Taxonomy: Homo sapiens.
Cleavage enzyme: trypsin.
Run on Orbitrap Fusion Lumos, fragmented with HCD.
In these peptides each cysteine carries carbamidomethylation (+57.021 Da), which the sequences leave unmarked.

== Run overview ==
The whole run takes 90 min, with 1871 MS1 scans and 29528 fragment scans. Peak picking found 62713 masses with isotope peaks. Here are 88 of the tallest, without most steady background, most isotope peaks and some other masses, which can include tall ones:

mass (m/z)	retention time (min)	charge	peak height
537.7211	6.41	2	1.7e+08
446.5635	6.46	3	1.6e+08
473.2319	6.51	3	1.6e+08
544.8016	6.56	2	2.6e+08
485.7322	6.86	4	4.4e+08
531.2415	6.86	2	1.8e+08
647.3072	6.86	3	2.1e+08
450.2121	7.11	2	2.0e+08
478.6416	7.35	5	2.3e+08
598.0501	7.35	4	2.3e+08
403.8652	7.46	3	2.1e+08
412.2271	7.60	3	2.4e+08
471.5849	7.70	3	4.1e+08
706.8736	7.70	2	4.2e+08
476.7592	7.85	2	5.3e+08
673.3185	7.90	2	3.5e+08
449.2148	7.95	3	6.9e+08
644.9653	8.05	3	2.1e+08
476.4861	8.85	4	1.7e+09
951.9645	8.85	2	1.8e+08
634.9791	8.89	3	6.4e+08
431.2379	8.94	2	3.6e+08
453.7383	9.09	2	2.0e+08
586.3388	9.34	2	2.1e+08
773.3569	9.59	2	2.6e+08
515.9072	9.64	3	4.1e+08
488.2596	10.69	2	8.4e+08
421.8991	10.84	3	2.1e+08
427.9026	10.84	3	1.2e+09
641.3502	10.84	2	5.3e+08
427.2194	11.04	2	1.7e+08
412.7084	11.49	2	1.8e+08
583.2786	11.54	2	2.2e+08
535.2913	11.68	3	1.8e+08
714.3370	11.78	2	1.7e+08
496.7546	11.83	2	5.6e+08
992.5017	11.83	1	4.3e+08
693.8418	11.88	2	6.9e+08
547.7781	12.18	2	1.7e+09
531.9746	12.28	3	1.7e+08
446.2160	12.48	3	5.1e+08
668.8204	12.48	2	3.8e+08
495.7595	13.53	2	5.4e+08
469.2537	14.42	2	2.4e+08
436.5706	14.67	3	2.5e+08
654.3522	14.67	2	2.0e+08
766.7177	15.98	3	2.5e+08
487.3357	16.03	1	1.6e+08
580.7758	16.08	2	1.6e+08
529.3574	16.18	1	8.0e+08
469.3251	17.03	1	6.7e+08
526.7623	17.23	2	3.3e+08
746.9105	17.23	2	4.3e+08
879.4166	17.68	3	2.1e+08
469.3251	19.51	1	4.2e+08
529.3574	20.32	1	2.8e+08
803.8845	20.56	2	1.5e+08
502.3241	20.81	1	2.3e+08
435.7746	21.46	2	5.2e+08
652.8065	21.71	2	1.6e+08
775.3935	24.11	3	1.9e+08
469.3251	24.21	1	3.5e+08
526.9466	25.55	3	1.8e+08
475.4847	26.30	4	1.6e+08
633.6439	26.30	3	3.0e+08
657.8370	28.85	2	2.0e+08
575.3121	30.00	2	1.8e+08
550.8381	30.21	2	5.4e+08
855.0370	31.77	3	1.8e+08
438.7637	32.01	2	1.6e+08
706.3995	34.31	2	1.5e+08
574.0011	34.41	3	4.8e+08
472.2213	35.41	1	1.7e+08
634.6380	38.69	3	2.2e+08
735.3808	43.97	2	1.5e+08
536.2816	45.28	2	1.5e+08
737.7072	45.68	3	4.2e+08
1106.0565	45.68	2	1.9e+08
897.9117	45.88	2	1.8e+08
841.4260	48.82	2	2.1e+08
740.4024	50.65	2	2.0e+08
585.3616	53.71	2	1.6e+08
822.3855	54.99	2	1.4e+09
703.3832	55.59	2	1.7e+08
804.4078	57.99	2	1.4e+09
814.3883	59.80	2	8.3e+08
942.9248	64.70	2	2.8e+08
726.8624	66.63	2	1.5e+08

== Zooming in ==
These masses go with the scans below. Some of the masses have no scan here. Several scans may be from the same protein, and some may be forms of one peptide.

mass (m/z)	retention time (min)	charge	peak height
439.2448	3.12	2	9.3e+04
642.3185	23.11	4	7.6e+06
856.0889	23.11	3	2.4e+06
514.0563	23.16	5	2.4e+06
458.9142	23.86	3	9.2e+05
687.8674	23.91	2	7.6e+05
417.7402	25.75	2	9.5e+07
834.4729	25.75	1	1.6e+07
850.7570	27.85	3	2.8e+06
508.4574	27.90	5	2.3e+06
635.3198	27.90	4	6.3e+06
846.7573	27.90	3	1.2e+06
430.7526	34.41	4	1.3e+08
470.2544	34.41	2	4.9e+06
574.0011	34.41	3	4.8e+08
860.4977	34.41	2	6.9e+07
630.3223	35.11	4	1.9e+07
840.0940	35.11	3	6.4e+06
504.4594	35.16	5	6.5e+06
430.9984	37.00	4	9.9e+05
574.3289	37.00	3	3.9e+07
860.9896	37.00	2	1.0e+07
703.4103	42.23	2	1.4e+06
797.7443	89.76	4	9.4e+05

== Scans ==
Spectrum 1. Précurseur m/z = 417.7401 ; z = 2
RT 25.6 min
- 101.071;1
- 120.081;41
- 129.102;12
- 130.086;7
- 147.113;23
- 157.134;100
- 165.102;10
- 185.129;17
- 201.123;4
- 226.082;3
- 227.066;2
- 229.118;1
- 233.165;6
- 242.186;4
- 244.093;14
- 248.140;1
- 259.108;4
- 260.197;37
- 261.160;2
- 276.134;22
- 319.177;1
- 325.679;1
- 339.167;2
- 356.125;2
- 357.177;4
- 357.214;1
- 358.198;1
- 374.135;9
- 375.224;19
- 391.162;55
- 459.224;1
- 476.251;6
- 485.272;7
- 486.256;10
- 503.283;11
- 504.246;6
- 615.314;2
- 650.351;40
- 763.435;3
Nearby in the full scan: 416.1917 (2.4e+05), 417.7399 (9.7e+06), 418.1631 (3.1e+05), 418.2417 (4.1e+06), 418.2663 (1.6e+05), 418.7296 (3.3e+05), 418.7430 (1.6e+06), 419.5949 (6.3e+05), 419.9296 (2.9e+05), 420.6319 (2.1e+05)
Top candidate: ALFQDIK
Confidence: very high
Source protein: Ferritin light chain (FTL, P02792)
Explained peaks: 147.113 is y1, 260.197 is y2, 375.224 is y3, 503.283 is y4, 650.351 is y5, 325.679 is y5++, 763.435 is y6, 185.129 is b2, 129.102 is y1-H2O, 130.086 is y1-NH3, 242.186 is y2-H2O, 357.214 is y3-H2O, 358.198 is y3-NH3, 485.272 is y4-H2O, 486.256 is y4-NH3, 157.134 is a2, 201.123 is DI-CO internal, 229.118 is DI internal, 233.165 is LF-CO internal, 244.093 is QD internal, 248.140 is FQ-CO internal, 261.160 is LF internal, 276.134 is FQ internal, 357.177 is QDI internal, 391.162 is FQD internal, 504.246 is LFQD internal, 101.071 is Imm-Q, 120.081 is Imm-F

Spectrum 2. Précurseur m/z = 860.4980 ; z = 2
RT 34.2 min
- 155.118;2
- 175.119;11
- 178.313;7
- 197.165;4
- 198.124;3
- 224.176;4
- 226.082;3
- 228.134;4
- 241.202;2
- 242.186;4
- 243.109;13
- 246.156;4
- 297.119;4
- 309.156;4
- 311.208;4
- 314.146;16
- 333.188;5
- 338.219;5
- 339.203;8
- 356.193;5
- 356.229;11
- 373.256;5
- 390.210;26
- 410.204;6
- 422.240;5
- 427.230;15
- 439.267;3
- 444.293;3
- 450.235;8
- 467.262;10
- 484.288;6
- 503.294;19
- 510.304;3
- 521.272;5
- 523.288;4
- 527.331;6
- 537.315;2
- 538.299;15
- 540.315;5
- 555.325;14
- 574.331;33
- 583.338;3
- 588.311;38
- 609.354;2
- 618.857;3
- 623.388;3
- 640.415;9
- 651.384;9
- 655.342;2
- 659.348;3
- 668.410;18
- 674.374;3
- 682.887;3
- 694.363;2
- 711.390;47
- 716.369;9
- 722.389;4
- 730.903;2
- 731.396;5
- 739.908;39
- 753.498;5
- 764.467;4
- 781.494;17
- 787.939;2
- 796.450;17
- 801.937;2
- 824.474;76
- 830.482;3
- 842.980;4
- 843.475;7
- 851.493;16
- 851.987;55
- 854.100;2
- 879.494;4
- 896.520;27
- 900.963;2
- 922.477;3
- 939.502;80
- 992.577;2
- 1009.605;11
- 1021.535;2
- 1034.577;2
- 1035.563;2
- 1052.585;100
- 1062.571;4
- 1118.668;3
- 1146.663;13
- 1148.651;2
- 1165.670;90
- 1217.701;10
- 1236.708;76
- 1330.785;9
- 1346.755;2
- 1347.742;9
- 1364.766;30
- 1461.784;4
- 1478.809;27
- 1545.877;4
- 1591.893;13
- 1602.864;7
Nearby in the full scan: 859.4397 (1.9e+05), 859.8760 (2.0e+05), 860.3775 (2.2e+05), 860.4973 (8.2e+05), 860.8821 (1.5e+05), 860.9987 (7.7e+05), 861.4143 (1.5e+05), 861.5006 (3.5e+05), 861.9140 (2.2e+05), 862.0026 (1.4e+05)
Top candidate: KLNQALLDLHALGSAR
Confidence: very high
Source protein: Ferritin light chain (FTL, P02792)
Explained peaks: 175.119 is y1, 246.156 is y2, 333.188 is y3, 390.210 is y4, 503.294 is y5, 574.331 is y6, 711.390 is y7, 824.474 is y8, 939.502 is y9, 1052.585 is y10, 1165.670 is y11, 583.338 is y11++, 1236.708 is y12, 618.857 is y12++, 1364.766 is y13, 682.887 is y13++, 1478.809 is y14, 739.908 is y14++, 1591.893 is y15, 796.450 is y15++, 242.186 is b2, 356.229 is b3, 484.288 is b4, 555.325 is b5, 668.410 is b6, 781.494 is b7, 896.520 is b8, 1009.605 is b9, 1146.663 is b10, 1217.701 is b11, 609.354 is b11++, 1330.785 is b12, 1545.877 is b15, 694.363 is y7-NH3, 922.477 is y9-NH3, 1034.577 is y10-H2O, 1035.563 is y10-NH3, 1148.651 is y11-NH3, 1346.755 is y13-H2O, 1347.742 is y13-NH3, 674.374 is y13-NH3++, 1461.784 is y14-NH3, 730.903 is y14-H2O++, 731.396 is y14-NH3++, 787.939 is y15-NH3++, 224.176 is b2-H2O, 338.219 is b3-H2O, 339.203 is b3-NH3, 467.262 is b4-NH3, 537.315 is b5-H2O, 538.299 is b5-NH3, 651.384 is b6-NH3, 764.467 is b7-NH3, 879.494 is b8-NH3, 992.577 is b9-NH3, 527.331 is a5, 640.415 is a6, 753.498 is a7, 1118.668 is a10, 851.493 is prec-H2O++, 851.987 is prec-NH3++, 228.134 is LN internal, 243.109 is NQ internal, 314.146 is NQA internal, 356.193 is LNQ internal, 427.230 is LNQA internal

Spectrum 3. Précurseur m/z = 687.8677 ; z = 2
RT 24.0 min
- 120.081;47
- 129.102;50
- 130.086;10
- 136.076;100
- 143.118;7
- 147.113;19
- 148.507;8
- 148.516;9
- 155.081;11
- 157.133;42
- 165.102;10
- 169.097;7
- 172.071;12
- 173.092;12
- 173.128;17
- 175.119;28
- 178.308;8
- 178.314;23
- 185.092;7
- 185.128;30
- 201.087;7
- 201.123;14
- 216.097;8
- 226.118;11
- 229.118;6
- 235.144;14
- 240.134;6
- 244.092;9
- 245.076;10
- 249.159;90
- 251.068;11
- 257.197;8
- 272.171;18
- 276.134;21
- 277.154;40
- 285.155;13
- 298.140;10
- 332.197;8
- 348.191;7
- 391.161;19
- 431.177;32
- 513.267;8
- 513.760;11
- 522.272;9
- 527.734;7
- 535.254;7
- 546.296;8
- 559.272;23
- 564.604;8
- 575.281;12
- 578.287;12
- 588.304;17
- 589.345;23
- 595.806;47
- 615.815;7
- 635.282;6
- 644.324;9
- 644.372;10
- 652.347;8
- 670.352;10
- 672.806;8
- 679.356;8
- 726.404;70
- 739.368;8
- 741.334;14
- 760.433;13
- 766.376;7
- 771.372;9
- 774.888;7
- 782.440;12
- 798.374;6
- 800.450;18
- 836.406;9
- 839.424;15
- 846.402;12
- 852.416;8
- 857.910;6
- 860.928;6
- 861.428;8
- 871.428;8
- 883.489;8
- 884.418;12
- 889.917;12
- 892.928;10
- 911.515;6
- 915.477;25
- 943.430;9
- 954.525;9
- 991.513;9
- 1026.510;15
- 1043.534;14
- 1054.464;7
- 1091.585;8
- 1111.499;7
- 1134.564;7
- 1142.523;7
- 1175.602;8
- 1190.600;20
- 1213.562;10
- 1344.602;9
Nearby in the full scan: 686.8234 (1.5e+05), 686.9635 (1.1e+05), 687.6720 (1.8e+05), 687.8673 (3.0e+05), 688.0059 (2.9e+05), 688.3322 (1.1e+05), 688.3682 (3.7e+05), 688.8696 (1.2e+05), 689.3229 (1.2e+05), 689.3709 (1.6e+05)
Relative to scan 1, the neutral mass is about 540.26 Da heavier. The peaks in common include that scan's b2. Shifted by that mass, divided by the ion's charge: scan 1's y2 to 800.450 (y7 here), y3 to 915.477 (y8 here), y4 to 1043.534 (y9 here), y5 to 1190.600 (y10 here), y5++ to 595.806 (y10++ here).
Top candidate: ALFQDIKKPAED
Confidence: very high
Source protein: Ferritin light chain (FTL, P02792)
Explained peaks: 431.177 is y4, 559.272 is y5, 800.450 is y7, 915.477 is y8, 1043.534 is y9, 522.272 is y9++, 1190.600 is y10, 595.806 is y10++, 652.347 is y11++, 185.128 is b2, 332.197 is b3, 575.281 is b5, 245.076 is y2-H2O, 782.440 is y7-H2O, 1026.510 is y9-NH3, 513.267 is y9-H2O++, 513.760 is y9-NH3++, 670.352 is b6-H2O, 157.133 is a2, 679.356 is prec-NH3++, 298.140 is PAE internal, 391.161 is FQD internal, 120.081 is Imm-F

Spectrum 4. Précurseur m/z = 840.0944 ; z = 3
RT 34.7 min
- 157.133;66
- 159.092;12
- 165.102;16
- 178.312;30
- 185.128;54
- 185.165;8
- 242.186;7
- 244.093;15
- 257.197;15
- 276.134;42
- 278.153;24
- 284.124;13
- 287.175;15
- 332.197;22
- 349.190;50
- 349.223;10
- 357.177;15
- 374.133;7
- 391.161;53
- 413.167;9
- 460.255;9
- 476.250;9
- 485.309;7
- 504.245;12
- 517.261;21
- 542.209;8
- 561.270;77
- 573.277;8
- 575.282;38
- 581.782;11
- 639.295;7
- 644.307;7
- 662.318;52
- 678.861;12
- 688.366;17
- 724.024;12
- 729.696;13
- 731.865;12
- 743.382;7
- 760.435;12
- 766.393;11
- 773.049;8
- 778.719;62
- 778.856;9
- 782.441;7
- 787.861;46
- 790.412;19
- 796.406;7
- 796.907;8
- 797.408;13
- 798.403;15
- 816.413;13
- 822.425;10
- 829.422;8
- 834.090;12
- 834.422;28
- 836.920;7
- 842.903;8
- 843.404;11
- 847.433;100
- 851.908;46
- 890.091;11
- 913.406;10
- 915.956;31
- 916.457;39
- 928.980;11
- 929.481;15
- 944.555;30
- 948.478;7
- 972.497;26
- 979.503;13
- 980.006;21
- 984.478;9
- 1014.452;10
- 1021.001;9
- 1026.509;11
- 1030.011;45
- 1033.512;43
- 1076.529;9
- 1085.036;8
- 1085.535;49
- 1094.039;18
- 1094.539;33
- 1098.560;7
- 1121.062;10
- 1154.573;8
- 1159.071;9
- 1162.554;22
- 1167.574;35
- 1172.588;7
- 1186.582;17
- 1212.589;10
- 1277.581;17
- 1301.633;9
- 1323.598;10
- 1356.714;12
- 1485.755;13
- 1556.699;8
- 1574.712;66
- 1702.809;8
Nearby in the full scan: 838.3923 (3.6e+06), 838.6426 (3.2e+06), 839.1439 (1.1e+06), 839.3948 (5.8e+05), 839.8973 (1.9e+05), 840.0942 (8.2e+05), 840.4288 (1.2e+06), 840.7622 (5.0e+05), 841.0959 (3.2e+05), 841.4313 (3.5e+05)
Compared with scan 3, this peptide measures about 1143.54 Da heavier. The peaks in common include that scan's b2, b3 and b5. Shifted by that mass, divided by the ion's charge: scan 3's y4 to 1574.712 (y14 here), y5 to 1702.809 (y15 here), y9++ to 1094.039 (y19++ here), y10++ to 1167.574 (y20++ here).
Top candidate: ALFQDIKKPAEDEWGKTPDAMK
Confidence: very high
Source protein: Ferritin light chain (FTL, P02792)
Explained peaks: 278.153 is y2, 349.190 is y3, 561.270 is y5, 662.318 is y6, 790.412 is y7, 847.433 is y8, 1033.512 is y9, 517.261 is y9++, 1162.554 is y10, 581.782 is y10++, 1277.581 is y11, 639.295 is y11++, 1574.712 is y14, 787.861 is y14++, 1702.809 is y15, 851.908 is y15++, 915.956 is y16++, 972.497 is y17++, 1030.011 is y18++, 1094.039 is y19++, 729.696 is y19+++, 1167.574 is y20++, 778.719 is y20+++, 816.413 is y21+++, 185.128 is b2, 332.197 is b3, 460.255 is b4, 575.282 is b5, 688.366 is b6, 944.555 is b8, 1356.714 is b12, 678.861 is b12++, 1485.755 is b13, 743.382 is b13++, 928.980 is b16++, 979.503 is b17++, 1085.535 is b19++, 1121.062 is b20++, 1186.582 is b21++, 644.307 is y6-H2O, 829.422 is y8-H2O, 1556.699 is y14-H2O, 778.856 is y14-H2O++, 842.903 is y15-H2O++, 1021.001 is y18-H2O++, 1085.036 is y19-H2O++, 1159.071 is y20-NH3++, 1076.529 is b19-H2O++, 157.133 is a2, 834.090 is prec-H2O+++, 834.422 is prec-NH3+++, 242.186 is IK internal, 244.093 is QD internal, 257.197 is KK internal, 276.134 is FQ internal, 284.124 is PDA internal, 357.177 is QDI internal, 391.161 is FQD internal, 413.167 is PAED internal, 485.309 is DIKK internal, 504.245 is LFQD internal, 542.209 is PAEDE internal, 159.092 is Imm-W, 843.404 is y15-H2O++ M+1, 916.457 is y16++ M+1, 929.481 is b16++ M+1, 980.006 is b17++ M+1, 1094.539 is y19++ M+1

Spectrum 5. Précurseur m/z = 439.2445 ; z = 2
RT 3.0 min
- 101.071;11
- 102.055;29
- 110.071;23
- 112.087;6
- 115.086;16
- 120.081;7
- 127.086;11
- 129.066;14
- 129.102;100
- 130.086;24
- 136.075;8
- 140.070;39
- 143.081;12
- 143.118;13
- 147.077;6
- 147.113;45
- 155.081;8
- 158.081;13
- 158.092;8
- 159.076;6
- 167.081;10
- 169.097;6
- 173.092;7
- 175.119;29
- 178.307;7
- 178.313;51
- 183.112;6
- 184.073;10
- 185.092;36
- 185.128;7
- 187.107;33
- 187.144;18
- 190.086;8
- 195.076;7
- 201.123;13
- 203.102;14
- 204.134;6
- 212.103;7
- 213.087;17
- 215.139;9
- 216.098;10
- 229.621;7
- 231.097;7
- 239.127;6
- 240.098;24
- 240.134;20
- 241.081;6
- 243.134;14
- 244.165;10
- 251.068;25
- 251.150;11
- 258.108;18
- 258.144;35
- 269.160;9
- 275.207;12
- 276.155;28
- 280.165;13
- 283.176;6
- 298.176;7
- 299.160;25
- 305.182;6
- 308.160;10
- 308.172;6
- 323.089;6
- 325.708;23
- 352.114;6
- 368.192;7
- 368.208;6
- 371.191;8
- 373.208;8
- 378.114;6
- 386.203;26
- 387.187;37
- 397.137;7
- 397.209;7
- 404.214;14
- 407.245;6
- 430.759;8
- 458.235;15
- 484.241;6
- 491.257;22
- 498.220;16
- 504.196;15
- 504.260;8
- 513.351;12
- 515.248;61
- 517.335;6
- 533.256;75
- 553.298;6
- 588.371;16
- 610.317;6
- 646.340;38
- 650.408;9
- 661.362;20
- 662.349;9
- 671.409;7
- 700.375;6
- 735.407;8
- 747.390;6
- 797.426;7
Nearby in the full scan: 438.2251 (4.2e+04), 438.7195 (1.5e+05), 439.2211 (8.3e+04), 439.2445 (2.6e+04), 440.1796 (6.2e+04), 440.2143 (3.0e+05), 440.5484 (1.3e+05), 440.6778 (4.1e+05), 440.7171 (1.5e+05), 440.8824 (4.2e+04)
Top candidate: AAM[Oxidation]ALEKK
Confidence: high
Source protein: Ferritin light chain (FTL, P02792)
Explained peaks: 147.113 is y1, 275.207 is y2, 517.335 is y4, 588.371 is y5, 735.407 is y6, 368.208 is y6++, 143.081 is b2, 129.102 is y1-H2O, 130.086 is y1-NH3, 671.409 is y6-CH4SO, 115.086 is a2, 407.245 is prec-CH4SO++, 102.055 is Imm-E
Probably mixed in: ETIEQEK, charge 2, m/z 438.72; its peaks: 231.097 is b2, 276.155 is y2, 404.214 is y3, 533.256 is y4, 646.340 is y5, 747.390 is y6

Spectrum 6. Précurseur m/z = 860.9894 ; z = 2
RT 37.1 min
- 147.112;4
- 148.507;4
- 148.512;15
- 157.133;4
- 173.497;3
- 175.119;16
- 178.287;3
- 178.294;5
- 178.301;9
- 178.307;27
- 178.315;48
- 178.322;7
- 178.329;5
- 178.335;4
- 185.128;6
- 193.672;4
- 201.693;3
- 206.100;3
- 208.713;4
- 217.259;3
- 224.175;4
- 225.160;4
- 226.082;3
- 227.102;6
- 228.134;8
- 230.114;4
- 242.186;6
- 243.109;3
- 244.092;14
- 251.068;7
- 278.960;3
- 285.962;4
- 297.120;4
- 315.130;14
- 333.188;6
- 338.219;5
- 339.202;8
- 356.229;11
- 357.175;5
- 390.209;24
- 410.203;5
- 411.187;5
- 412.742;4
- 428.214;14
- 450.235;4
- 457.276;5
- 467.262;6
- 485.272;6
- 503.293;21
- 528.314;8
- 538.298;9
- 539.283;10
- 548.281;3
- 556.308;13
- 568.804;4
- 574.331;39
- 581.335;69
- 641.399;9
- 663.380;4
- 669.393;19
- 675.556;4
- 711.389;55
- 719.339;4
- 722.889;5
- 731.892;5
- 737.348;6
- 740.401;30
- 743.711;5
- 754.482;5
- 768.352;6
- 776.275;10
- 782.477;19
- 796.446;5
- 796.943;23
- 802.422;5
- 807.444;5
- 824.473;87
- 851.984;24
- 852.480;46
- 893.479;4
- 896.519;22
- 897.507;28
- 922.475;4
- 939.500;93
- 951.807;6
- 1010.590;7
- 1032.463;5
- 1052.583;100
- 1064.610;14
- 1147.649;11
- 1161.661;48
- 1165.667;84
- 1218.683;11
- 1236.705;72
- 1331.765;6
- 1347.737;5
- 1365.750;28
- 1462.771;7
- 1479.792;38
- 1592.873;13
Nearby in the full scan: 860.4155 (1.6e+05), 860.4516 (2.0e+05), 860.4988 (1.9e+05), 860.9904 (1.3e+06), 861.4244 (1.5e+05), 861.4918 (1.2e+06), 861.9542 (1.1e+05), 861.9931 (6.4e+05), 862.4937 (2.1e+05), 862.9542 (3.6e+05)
Compared with scan 2, this peptide measures about 0.98 Da heavier. The peaks in common include scan 2's y5, y6, y7, y8, y9, y10, y11 and y12. Moved by the same mass: scan 2's b4 to 485.272, b5 to 556.308, b6 to 669.393, b7 to 782.477, b8 to 897.507.
Top candidate: KLNQ[Deamidated]ALLDLHALGSAR
Confidence: very high
Source protein: Ferritin light chain (FTL, P02792)
Explained peaks: 175.119 is y1, 333.188 is y3, 390.209 is y4, 503.293 is y5, 574.331 is y6, 711.389 is y7, 824.473 is y8, 412.742 is y8++, 939.500 is y9, 1052.583 is y10, 1165.667 is y11, 1236.705 is y12, 1365.750 is y13, 1479.792 is y14, 740.401 is y14++, 1592.873 is y15, 796.943 is y15++, 242.186 is b2, 356.229 is b3, 485.272 is b4, 556.308 is b5, 669.393 is b6, 782.477 is b7, 897.507 is b8, 1010.590 is b9, 1147.649 is b10, 1218.683 is b11, 1331.765 is b12, 807.444 is y8-NH3, 922.475 is y9-NH3, 1347.737 is y13-H2O, 1462.771 is y14-NH3, 731.892 is y14-NH3++, 224.175 is b2-H2O, 225.160 is b2-NH3, 338.219 is b3-H2O, 339.202 is b3-NH3, 467.262 is b4-H2O, 538.298 is b5-H2O, 539.283 is b5-NH3, 457.276 is a4, 528.314 is a5, 641.399 is a6, 754.482 is a7, 851.984 is prec-H2O++, 852.480 is prec-NH3++, 157.133 is AL-CO internal, 185.128 is AL internal, 228.134 is LN internal, 244.092 is NQ[Deamidated] internal, 315.130 is NQ[Deamidated]A internal, 357.175 is LNQ[Deamidated] internal, 428.214 is LNQ[Deamidated]A internal

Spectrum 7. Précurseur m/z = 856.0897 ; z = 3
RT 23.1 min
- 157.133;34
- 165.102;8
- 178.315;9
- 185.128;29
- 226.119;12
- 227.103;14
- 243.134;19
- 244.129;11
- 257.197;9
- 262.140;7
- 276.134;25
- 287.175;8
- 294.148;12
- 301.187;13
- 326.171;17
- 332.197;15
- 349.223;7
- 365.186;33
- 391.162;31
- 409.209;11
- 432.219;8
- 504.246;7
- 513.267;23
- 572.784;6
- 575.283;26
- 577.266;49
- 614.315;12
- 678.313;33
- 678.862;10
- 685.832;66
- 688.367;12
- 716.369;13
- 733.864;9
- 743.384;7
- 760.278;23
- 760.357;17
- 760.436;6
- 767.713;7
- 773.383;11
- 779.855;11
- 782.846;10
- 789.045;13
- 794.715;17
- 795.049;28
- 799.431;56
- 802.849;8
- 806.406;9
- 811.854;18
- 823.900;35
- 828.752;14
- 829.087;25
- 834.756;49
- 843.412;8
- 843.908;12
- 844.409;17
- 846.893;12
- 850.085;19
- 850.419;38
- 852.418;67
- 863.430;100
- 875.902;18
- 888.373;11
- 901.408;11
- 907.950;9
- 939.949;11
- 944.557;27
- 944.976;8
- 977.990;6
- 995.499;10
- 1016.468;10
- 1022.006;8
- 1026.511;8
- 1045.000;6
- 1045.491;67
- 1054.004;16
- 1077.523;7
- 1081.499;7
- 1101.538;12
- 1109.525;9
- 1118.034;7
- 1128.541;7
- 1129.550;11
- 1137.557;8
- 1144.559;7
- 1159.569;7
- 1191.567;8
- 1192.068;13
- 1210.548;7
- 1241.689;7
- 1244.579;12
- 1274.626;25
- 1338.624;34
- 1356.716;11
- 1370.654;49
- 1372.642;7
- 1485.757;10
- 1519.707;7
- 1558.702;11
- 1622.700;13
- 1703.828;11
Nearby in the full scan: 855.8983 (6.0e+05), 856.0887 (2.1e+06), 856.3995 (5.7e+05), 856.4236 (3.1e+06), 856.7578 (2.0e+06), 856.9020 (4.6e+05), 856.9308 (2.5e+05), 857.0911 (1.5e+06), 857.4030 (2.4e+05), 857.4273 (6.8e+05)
Against scan 4, this peptide measures about 47.99 Da heavier. Shared peaks include that scan's b3, b5, b6, b8, b12, b12++, b13 and b13++. Moved by the same mass, divided by the ion's charge: that scan's y9 to 1081.499, y10 to 1210.548, y14 to 1622.700, y14++ to 811.854, y15++ to 875.902.
Top candidate: ALFQDIKKPAEDEW[Dioxidation]GKTPDAM[Oxidation]K
Confidence: high
Source protein: Ferritin light chain (FTL, P02792)
Explained peaks: 294.148 is y2, 365.186 is y3, 577.266 is y5, 678.313 is y6, 806.406 is y7, 863.430 is y8, 432.219 is y8++, 1081.499 is y9, 1210.548 is y10, 1622.700 is y14, 811.854 is y14++, 875.902 is y15++, 939.949 is y16++, 1054.004 is y18++, 1118.034 is y19++, 1191.567 is y20++, 794.715 is y20+++, 185.128 is b2, 332.197 is b3, 575.283 is b5, 688.367 is b6, 944.557 is b8, 1241.689 is b11, 1356.716 is b12, 678.862 is b12++, 1485.757 is b13, 743.384 is b13++, 1703.828 is b14, 852.418 is b14++, 944.976 is b16++, 995.499 is b17++, 1101.538 is b19++, 301.187 is y3-CH4SO, 513.267 is y5-CH4SO, 614.315 is y6-CH4SO, 1558.702 is y14-CH4SO, 779.855 is y14-CH4SO++, 802.849 is y14-H2O++, 907.950 is y16-CH4SO++, 1022.006 is y18-CH4SO++, 1045.000 is y18-H2O++, 1045.491 is y18-NH3++, 1109.525 is y19-NH3++, 1159.569 is y20-CH4SO++, 799.431 is b7-NH3, 843.412 is b14-H2O++, 843.908 is b14-NH3++, 1128.541 is b20-NH3++, 157.133 is a2, 834.756 is prec-CH4SO+++, 850.085 is prec-H2O+++, 850.419 is prec-NH3+++, 257.197 is KK internal, 276.134 is FQ internal, 391.162 is FQD internal, 504.246 is LFQD internal, 760.278 is PAEDEW[Dioxidation] internal, 795.049 is y20+++ M+1, 844.409 is b14-NH3++ M+1, 1192.068 is y20++ M+1

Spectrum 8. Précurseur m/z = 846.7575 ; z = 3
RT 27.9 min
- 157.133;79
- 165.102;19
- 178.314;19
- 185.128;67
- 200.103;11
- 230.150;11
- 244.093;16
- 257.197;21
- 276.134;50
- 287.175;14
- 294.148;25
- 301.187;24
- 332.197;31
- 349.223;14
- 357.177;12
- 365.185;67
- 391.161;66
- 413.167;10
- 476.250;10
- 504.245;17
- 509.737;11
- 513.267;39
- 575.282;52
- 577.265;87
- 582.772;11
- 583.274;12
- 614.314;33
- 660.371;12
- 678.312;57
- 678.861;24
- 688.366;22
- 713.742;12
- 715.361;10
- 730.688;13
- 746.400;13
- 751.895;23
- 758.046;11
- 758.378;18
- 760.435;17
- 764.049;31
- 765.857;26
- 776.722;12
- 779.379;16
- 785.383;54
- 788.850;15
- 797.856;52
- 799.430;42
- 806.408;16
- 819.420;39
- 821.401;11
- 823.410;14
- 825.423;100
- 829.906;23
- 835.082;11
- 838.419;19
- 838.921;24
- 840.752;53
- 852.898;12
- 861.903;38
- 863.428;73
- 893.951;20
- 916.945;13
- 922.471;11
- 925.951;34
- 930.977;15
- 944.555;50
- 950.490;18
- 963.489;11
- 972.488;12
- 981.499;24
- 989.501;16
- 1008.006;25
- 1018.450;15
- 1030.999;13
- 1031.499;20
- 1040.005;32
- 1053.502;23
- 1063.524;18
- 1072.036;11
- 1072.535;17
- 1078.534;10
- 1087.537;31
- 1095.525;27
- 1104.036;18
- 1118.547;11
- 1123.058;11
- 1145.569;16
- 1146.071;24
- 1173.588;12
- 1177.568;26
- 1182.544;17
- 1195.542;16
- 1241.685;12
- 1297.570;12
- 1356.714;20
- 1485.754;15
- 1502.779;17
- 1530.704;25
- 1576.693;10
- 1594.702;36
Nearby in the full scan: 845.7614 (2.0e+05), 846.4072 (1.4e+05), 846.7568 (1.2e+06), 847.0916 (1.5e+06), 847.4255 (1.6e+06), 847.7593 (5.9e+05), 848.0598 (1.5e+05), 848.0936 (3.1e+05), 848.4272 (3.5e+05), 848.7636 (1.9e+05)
Compared with scan 4, this peptide measures about 19.99 Da heavier. The peaks in common include scan 4's b2, b3, b5, b6, b8, b12, b12++ and b13. Moved by the same mass, divided by the ion's charge: that scan's y9 to 1053.502, y10 to 1182.544, y11 to 1297.570, y14 to 1594.702, y14++ to 797.856.
Top candidate: ALFQDIKKPAEDEW[Trp->Kynurenin]GKTPDAM[Oxidation]K
Confidence: high
Source protein: Ferritin light chain (FTL, P02792)
Explained peaks: 294.148 is y2, 365.185 is y3, 577.265 is y5, 678.312 is y6, 806.408 is y7, 863.428 is y8, 1053.502 is y9, 1182.544 is y10, 1297.570 is y11, 1594.702 is y14, 797.856 is y14++, 861.903 is y15++, 925.951 is y16++, 1040.005 is y18++, 1104.036 is y19++, 1177.568 is y20++, 785.383 is y20+++, 185.128 is b2, 332.197 is b3, 575.282 is b5, 688.366 is b6, 944.555 is b8, 1241.685 is b11, 1356.714 is b12, 678.861 is b12++, 1485.754 is b13, 838.419 is b14++, 930.977 is b16++, 981.499 is b17++, 1087.537 is b19++, 1123.058 is b20++, 230.150 is y2-CH4SO, 301.187 is y3-CH4SO, 513.267 is y5-CH4SO, 614.314 is y6-CH4SO, 989.501 is y9-CH4SO, 1118.547 is y10-CH4SO, 582.772 is y10-H2O++, 1530.704 is y14-CH4SO, 1576.693 is y14-H2O, 765.857 is y14-CH4SO++, 788.850 is y14-H2O++, 852.898 is y15-H2O++, 893.951 is y16-CH4SO++, 916.945 is y16-H2O++, 1008.006 is y18-CH4SO++, 1030.999 is y18-H2O++, 1031.499 is y18-NH3++, 1072.036 is y19-CH4SO++, 1095.525 is y19-NH3++, 1145.569 is y20-CH4SO++, 799.430 is b7-NH3, 829.906 is b14-NH3++, 922.471 is b16-NH3++, 972.488 is b17-H2O++, 1078.534 is b19-H2O++, 157.133 is a2, 660.371 is a6, 825.423 is prec-CH4SO+++, 840.752 is prec-H2O+++, 244.093 is QD internal, 257.197 is KK internal, 276.134 is FQ internal, 357.177 is QDI internal, 391.161 is FQD internal, 413.167 is PAED internal, 504.245 is LFQD internal, 583.274 is y10-H2O++ M+1, 838.921 is b14++ M+1, 1072.535 is y19-CH4SO++ M+1, 1146.071 is y20-CH4SO++ M+1

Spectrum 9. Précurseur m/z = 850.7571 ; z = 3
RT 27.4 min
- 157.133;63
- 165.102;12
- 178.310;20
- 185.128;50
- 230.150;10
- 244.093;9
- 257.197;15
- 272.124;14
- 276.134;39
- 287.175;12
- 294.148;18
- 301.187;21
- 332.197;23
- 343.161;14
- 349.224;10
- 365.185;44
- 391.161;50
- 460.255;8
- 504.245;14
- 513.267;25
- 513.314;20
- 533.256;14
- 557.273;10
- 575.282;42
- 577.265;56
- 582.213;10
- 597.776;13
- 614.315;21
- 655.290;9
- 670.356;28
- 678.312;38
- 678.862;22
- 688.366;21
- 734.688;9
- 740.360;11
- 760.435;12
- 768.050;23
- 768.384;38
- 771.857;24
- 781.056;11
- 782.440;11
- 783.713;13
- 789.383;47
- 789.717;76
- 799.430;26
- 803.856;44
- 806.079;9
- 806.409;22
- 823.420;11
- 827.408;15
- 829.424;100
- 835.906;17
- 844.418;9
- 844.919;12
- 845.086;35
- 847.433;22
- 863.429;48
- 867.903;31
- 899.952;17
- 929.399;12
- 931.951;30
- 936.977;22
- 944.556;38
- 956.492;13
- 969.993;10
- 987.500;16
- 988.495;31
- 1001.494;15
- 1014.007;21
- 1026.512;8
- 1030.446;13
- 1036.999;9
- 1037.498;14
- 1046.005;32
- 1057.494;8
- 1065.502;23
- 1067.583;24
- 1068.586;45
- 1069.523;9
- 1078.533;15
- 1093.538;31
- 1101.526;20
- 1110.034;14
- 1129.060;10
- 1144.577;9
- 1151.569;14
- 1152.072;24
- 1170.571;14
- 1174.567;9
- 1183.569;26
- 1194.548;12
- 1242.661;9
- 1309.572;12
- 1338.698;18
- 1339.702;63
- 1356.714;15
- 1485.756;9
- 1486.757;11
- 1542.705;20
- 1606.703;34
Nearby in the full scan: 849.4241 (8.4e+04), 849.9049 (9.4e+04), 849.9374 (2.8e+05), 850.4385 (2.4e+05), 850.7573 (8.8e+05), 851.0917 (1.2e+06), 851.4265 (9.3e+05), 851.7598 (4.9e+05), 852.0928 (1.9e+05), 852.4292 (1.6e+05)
Relative to scan 8, the neutral mass is about 12.00 Da heavier. Recurring here: scan 8's b12++, b13, y2, y3, y5, y6, y7 and y8. Moved by the same mass, divided by the ion's charge: scan 8's b14++ to 844.418, b16++ to 936.977, b17++ to 987.500, b19++ to 1093.538, b20++ to 1129.060.
Top candidate: ALFQDIKKPAEDEW[Oxidation]GKTPDAM[Oxidation]K
Confidence: high
Source protein: Ferritin light chain (FTL, P02792)
Explained peaks: 294.148 is y2, 365.185 is y3, 577.265 is y5, 678.312 is y6, 806.409 is y7, 863.429 is y8, 1065.502 is y9, 533.256 is y9++, 1194.548 is y10, 597.776 is y10++, 1309.572 is y11, 655.290 is y11++, 1606.703 is y14, 803.856 is y14++, 867.903 is y15++, 931.951 is y16++, 988.495 is y17++, 1046.005 is y18++, 1110.034 is y19++, 740.360 is y19+++, 1183.569 is y20++, 185.128 is b2, 332.197 is b3, 460.255 is b4, 575.282 is b5, 688.366 is b6, 944.556 is b8, 1356.714 is b12, 678.862 is b12++, 1485.756 is b13, 844.418 is b14++, 936.977 is b16++, 987.500 is b17++, 1093.538 is b19++, 1129.060 is b20++, 230.150 is y2-CH4SO, 301.187 is y3-CH4SO, 513.267 is y5-CH4SO, 614.315 is y6-CH4SO, 789.383 is y7-NH3, 1542.705 is y14-CH4SO, 771.857 is y14-CH4SO++, 899.952 is y16-CH4SO++, 956.492 is y17-CH4SO++, 1014.007 is y18-CH4SO++, 1036.999 is y18-H2O++, 1037.498 is y18-NH3++, 1101.526 is y19-NH3++, 1151.569 is y20-CH4SO++, 1174.567 is y20-H2O++, 557.273 is b5-H2O, 670.356 is b6-H2O, 799.430 is b7-NH3, 1338.698 is b12-H2O, 835.906 is b14-NH3++, 157.133 is a2, 829.424 is prec-CH4SO+++, 845.086 is prec-NH3+++, 244.093 is QD internal, 257.197 is KK internal, 276.134 is FQ internal, 391.161 is FQD internal, 504.245 is LFQD internal, 844.919 is b14++ M+1, 1152.072 is y20-CH4SO++ M+1, 1486.757 is b13 M+1

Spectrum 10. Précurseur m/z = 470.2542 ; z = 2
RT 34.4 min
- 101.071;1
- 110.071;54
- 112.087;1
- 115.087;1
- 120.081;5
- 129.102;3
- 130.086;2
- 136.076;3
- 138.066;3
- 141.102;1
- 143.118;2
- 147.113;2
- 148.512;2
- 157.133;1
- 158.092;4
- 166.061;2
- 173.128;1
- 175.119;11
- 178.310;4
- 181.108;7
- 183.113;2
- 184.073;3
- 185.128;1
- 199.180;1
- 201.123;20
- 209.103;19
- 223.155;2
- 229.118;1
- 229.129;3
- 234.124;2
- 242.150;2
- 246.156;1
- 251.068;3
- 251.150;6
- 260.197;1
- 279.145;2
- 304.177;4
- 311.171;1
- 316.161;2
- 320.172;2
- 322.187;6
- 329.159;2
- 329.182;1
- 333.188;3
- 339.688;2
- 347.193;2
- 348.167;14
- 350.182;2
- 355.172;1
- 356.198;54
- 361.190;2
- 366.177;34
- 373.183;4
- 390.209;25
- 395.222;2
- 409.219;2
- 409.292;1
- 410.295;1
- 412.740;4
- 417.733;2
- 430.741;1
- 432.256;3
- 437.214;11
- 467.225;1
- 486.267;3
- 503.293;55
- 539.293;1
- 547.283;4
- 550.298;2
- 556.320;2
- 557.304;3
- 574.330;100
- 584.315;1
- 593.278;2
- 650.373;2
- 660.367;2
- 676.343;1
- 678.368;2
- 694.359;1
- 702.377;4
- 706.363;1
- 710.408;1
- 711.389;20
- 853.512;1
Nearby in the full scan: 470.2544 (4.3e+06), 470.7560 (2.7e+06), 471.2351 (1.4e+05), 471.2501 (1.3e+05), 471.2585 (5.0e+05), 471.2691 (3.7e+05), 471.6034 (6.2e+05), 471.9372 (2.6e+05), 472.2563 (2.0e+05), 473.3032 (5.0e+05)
Relative to scan 2, this peptide measures about 780.49 Da lighter. The two peak together, so the shorter may have broken off the longer in the ion source. Shared peaks include that scan's y1, y2, y3, y4, y5, y6 and y7. Shifted by that mass: scan 2's b9 to 229.118 (b2 here), b10 to 366.177 (b3 here), b11 to 437.214 (b4 here), b12 to 550.298 (b5 here).
Top candidate: DLHALGSAR
Confidence: very high
Source protein: Ferritin light chain (FTL, P02792)
Explained peaks: 175.119 is y1, 246.156 is y2, 333.188 is y3, 390.209 is y4, 503.293 is y5, 574.330 is y6, 711.389 is y7, 356.198 is y7++, 412.740 is y8++, 229.118 is b2, 366.177 is b3, 437.214 is b4, 550.298 is b5, 158.092 is y1-NH3, 229.129 is y2-NH3, 316.161 is y3-NH3, 373.183 is y4-NH3, 486.267 is y5-NH3, 556.320 is y6-H2O, 557.304 is y6-NH3, 347.193 is y7-H2O++, 348.167 is b3-H2O, 676.343 is b7-H2O, 201.123 is a2, 409.219 is a4, 157.133 is AL-CO internal, 181.108 is HA-CO internal, 185.128 is AL internal, 209.103 is HA internal, 223.155 is LH-CO internal, 242.150 is ALG internal, 251.150 is LH internal, 322.187 is LHA internal, 329.182 is ALGS internal, 110.071 is Imm-H, 112.087 is Imm-R-NH3

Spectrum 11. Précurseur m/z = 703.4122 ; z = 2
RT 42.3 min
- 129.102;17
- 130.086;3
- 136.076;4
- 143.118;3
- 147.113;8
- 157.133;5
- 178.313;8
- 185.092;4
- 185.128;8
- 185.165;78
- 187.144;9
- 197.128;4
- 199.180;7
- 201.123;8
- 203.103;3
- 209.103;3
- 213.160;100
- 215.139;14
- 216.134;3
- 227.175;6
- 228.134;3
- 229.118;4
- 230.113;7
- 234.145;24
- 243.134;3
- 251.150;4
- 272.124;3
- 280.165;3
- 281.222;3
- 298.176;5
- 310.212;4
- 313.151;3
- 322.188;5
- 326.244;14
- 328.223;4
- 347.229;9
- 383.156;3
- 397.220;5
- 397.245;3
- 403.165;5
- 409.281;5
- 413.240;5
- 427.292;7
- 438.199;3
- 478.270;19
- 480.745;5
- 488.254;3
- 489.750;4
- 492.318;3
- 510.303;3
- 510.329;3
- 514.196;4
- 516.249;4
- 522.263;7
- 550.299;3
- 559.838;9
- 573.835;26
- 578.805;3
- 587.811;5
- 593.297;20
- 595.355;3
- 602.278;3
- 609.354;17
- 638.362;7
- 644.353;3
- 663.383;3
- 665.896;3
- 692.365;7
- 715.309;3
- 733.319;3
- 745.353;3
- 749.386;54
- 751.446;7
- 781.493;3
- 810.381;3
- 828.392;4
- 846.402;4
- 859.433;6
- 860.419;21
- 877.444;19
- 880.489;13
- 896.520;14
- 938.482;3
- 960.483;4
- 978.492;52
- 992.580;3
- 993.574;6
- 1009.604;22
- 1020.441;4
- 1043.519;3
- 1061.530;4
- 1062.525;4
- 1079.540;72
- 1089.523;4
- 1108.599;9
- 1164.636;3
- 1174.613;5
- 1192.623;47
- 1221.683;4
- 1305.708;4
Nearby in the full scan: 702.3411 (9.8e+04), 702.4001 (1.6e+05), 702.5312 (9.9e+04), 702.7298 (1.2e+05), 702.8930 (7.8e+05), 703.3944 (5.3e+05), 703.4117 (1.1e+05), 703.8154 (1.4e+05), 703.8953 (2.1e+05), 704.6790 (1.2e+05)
Compared with scan 2, this peptide measures about 314.17 Da lighter. Shared peaks include scan 2's b7, b8, b9 and b11++. Shifted by that mass: that scan's y7 to 397.220 (y4 here), y8 to 510.303 (y5 here), y14 to 1164.636 (y11 here).
Top candidate: KLNQALLDLHALG
Confidence: moderate
Source protein: Ferritin light chain (FTL, P02792), if the peptide is right
Explained peaks: 397.220 is y4, 510.303 is y5, 1164.636 is y11, 781.493 is b7, 896.520 is b8, 1009.604 is b9, 573.835 is b10++, 609.354 is b11++, 665.896 is b12++, 992.580 is b9-NH3

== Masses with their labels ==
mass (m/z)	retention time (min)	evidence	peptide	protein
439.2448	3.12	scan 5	AAM[Oxidation]ALEKK	FTL
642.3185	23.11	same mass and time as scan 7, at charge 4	ALFQDIKKPAEDEW[Dioxidation]GKTPDAM[Oxidation]K	FTL
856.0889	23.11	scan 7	ALFQDIKKPAEDEW[Dioxidation]GKTPDAM[Oxidation]K	FTL
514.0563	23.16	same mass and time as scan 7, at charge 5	ALFQDIKKPAEDEW[Dioxidation]GKTPDAM[Oxidation]K	FTL
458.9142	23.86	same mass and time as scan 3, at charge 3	ALFQDIKKPAED	FTL
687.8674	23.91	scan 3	ALFQDIKKPAED	FTL
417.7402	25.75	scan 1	ALFQDIK	FTL
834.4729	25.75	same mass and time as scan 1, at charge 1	ALFQDIK	FTL
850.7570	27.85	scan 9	ALFQDIKKPAEDEW[Oxidation]GKTPDAM[Oxidation]K	FTL
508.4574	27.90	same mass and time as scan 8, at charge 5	ALFQDIKKPAEDEW[Trp->Kynurenin]GKTPDAM[Oxidation]K	FTL
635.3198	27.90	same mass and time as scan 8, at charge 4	ALFQDIKKPAEDEW[Trp->Kynurenin]GKTPDAM[Oxidation]K	FTL
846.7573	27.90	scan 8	ALFQDIKKPAEDEW[Trp->Kynurenin]GKTPDAM[Oxidation]K	FTL
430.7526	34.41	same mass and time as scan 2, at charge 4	KLNQALLDLHALGSAR	FTL
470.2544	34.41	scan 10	DLHALGSAR	FTL
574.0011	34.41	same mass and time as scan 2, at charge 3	KLNQALLDLHALGSAR	FTL
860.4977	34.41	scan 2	KLNQALLDLHALGSAR	FTL
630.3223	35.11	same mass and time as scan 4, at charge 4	ALFQDIKKPAEDEWGKTPDAMK	FTL
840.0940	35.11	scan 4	ALFQDIKKPAEDEWGKTPDAMK	FTL
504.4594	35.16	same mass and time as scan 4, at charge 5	ALFQDIKKPAEDEWGKTPDAMK	FTL
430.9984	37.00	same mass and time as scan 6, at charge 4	KLNQ[Deamidated]ALLDLHALGSAR	FTL
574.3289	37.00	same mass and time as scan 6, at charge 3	KLNQ[Deamidated]ALLDLHALGSAR	FTL
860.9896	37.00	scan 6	KLNQ[Deamidated]ALLDLHALGSAR	FTL
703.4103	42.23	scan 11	KLNQALLDLHALG (uncertain)	FTL, if the peptide is right
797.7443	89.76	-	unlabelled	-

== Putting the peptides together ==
- Scans 1, 2, 3, 4, 5, 6, 7, 8, 9 and 10: 6 peptides of Ferritin light chain (FTL, P02792). These scans cover residues 77-121 of its 175 residues. Scan 11 may belong here too.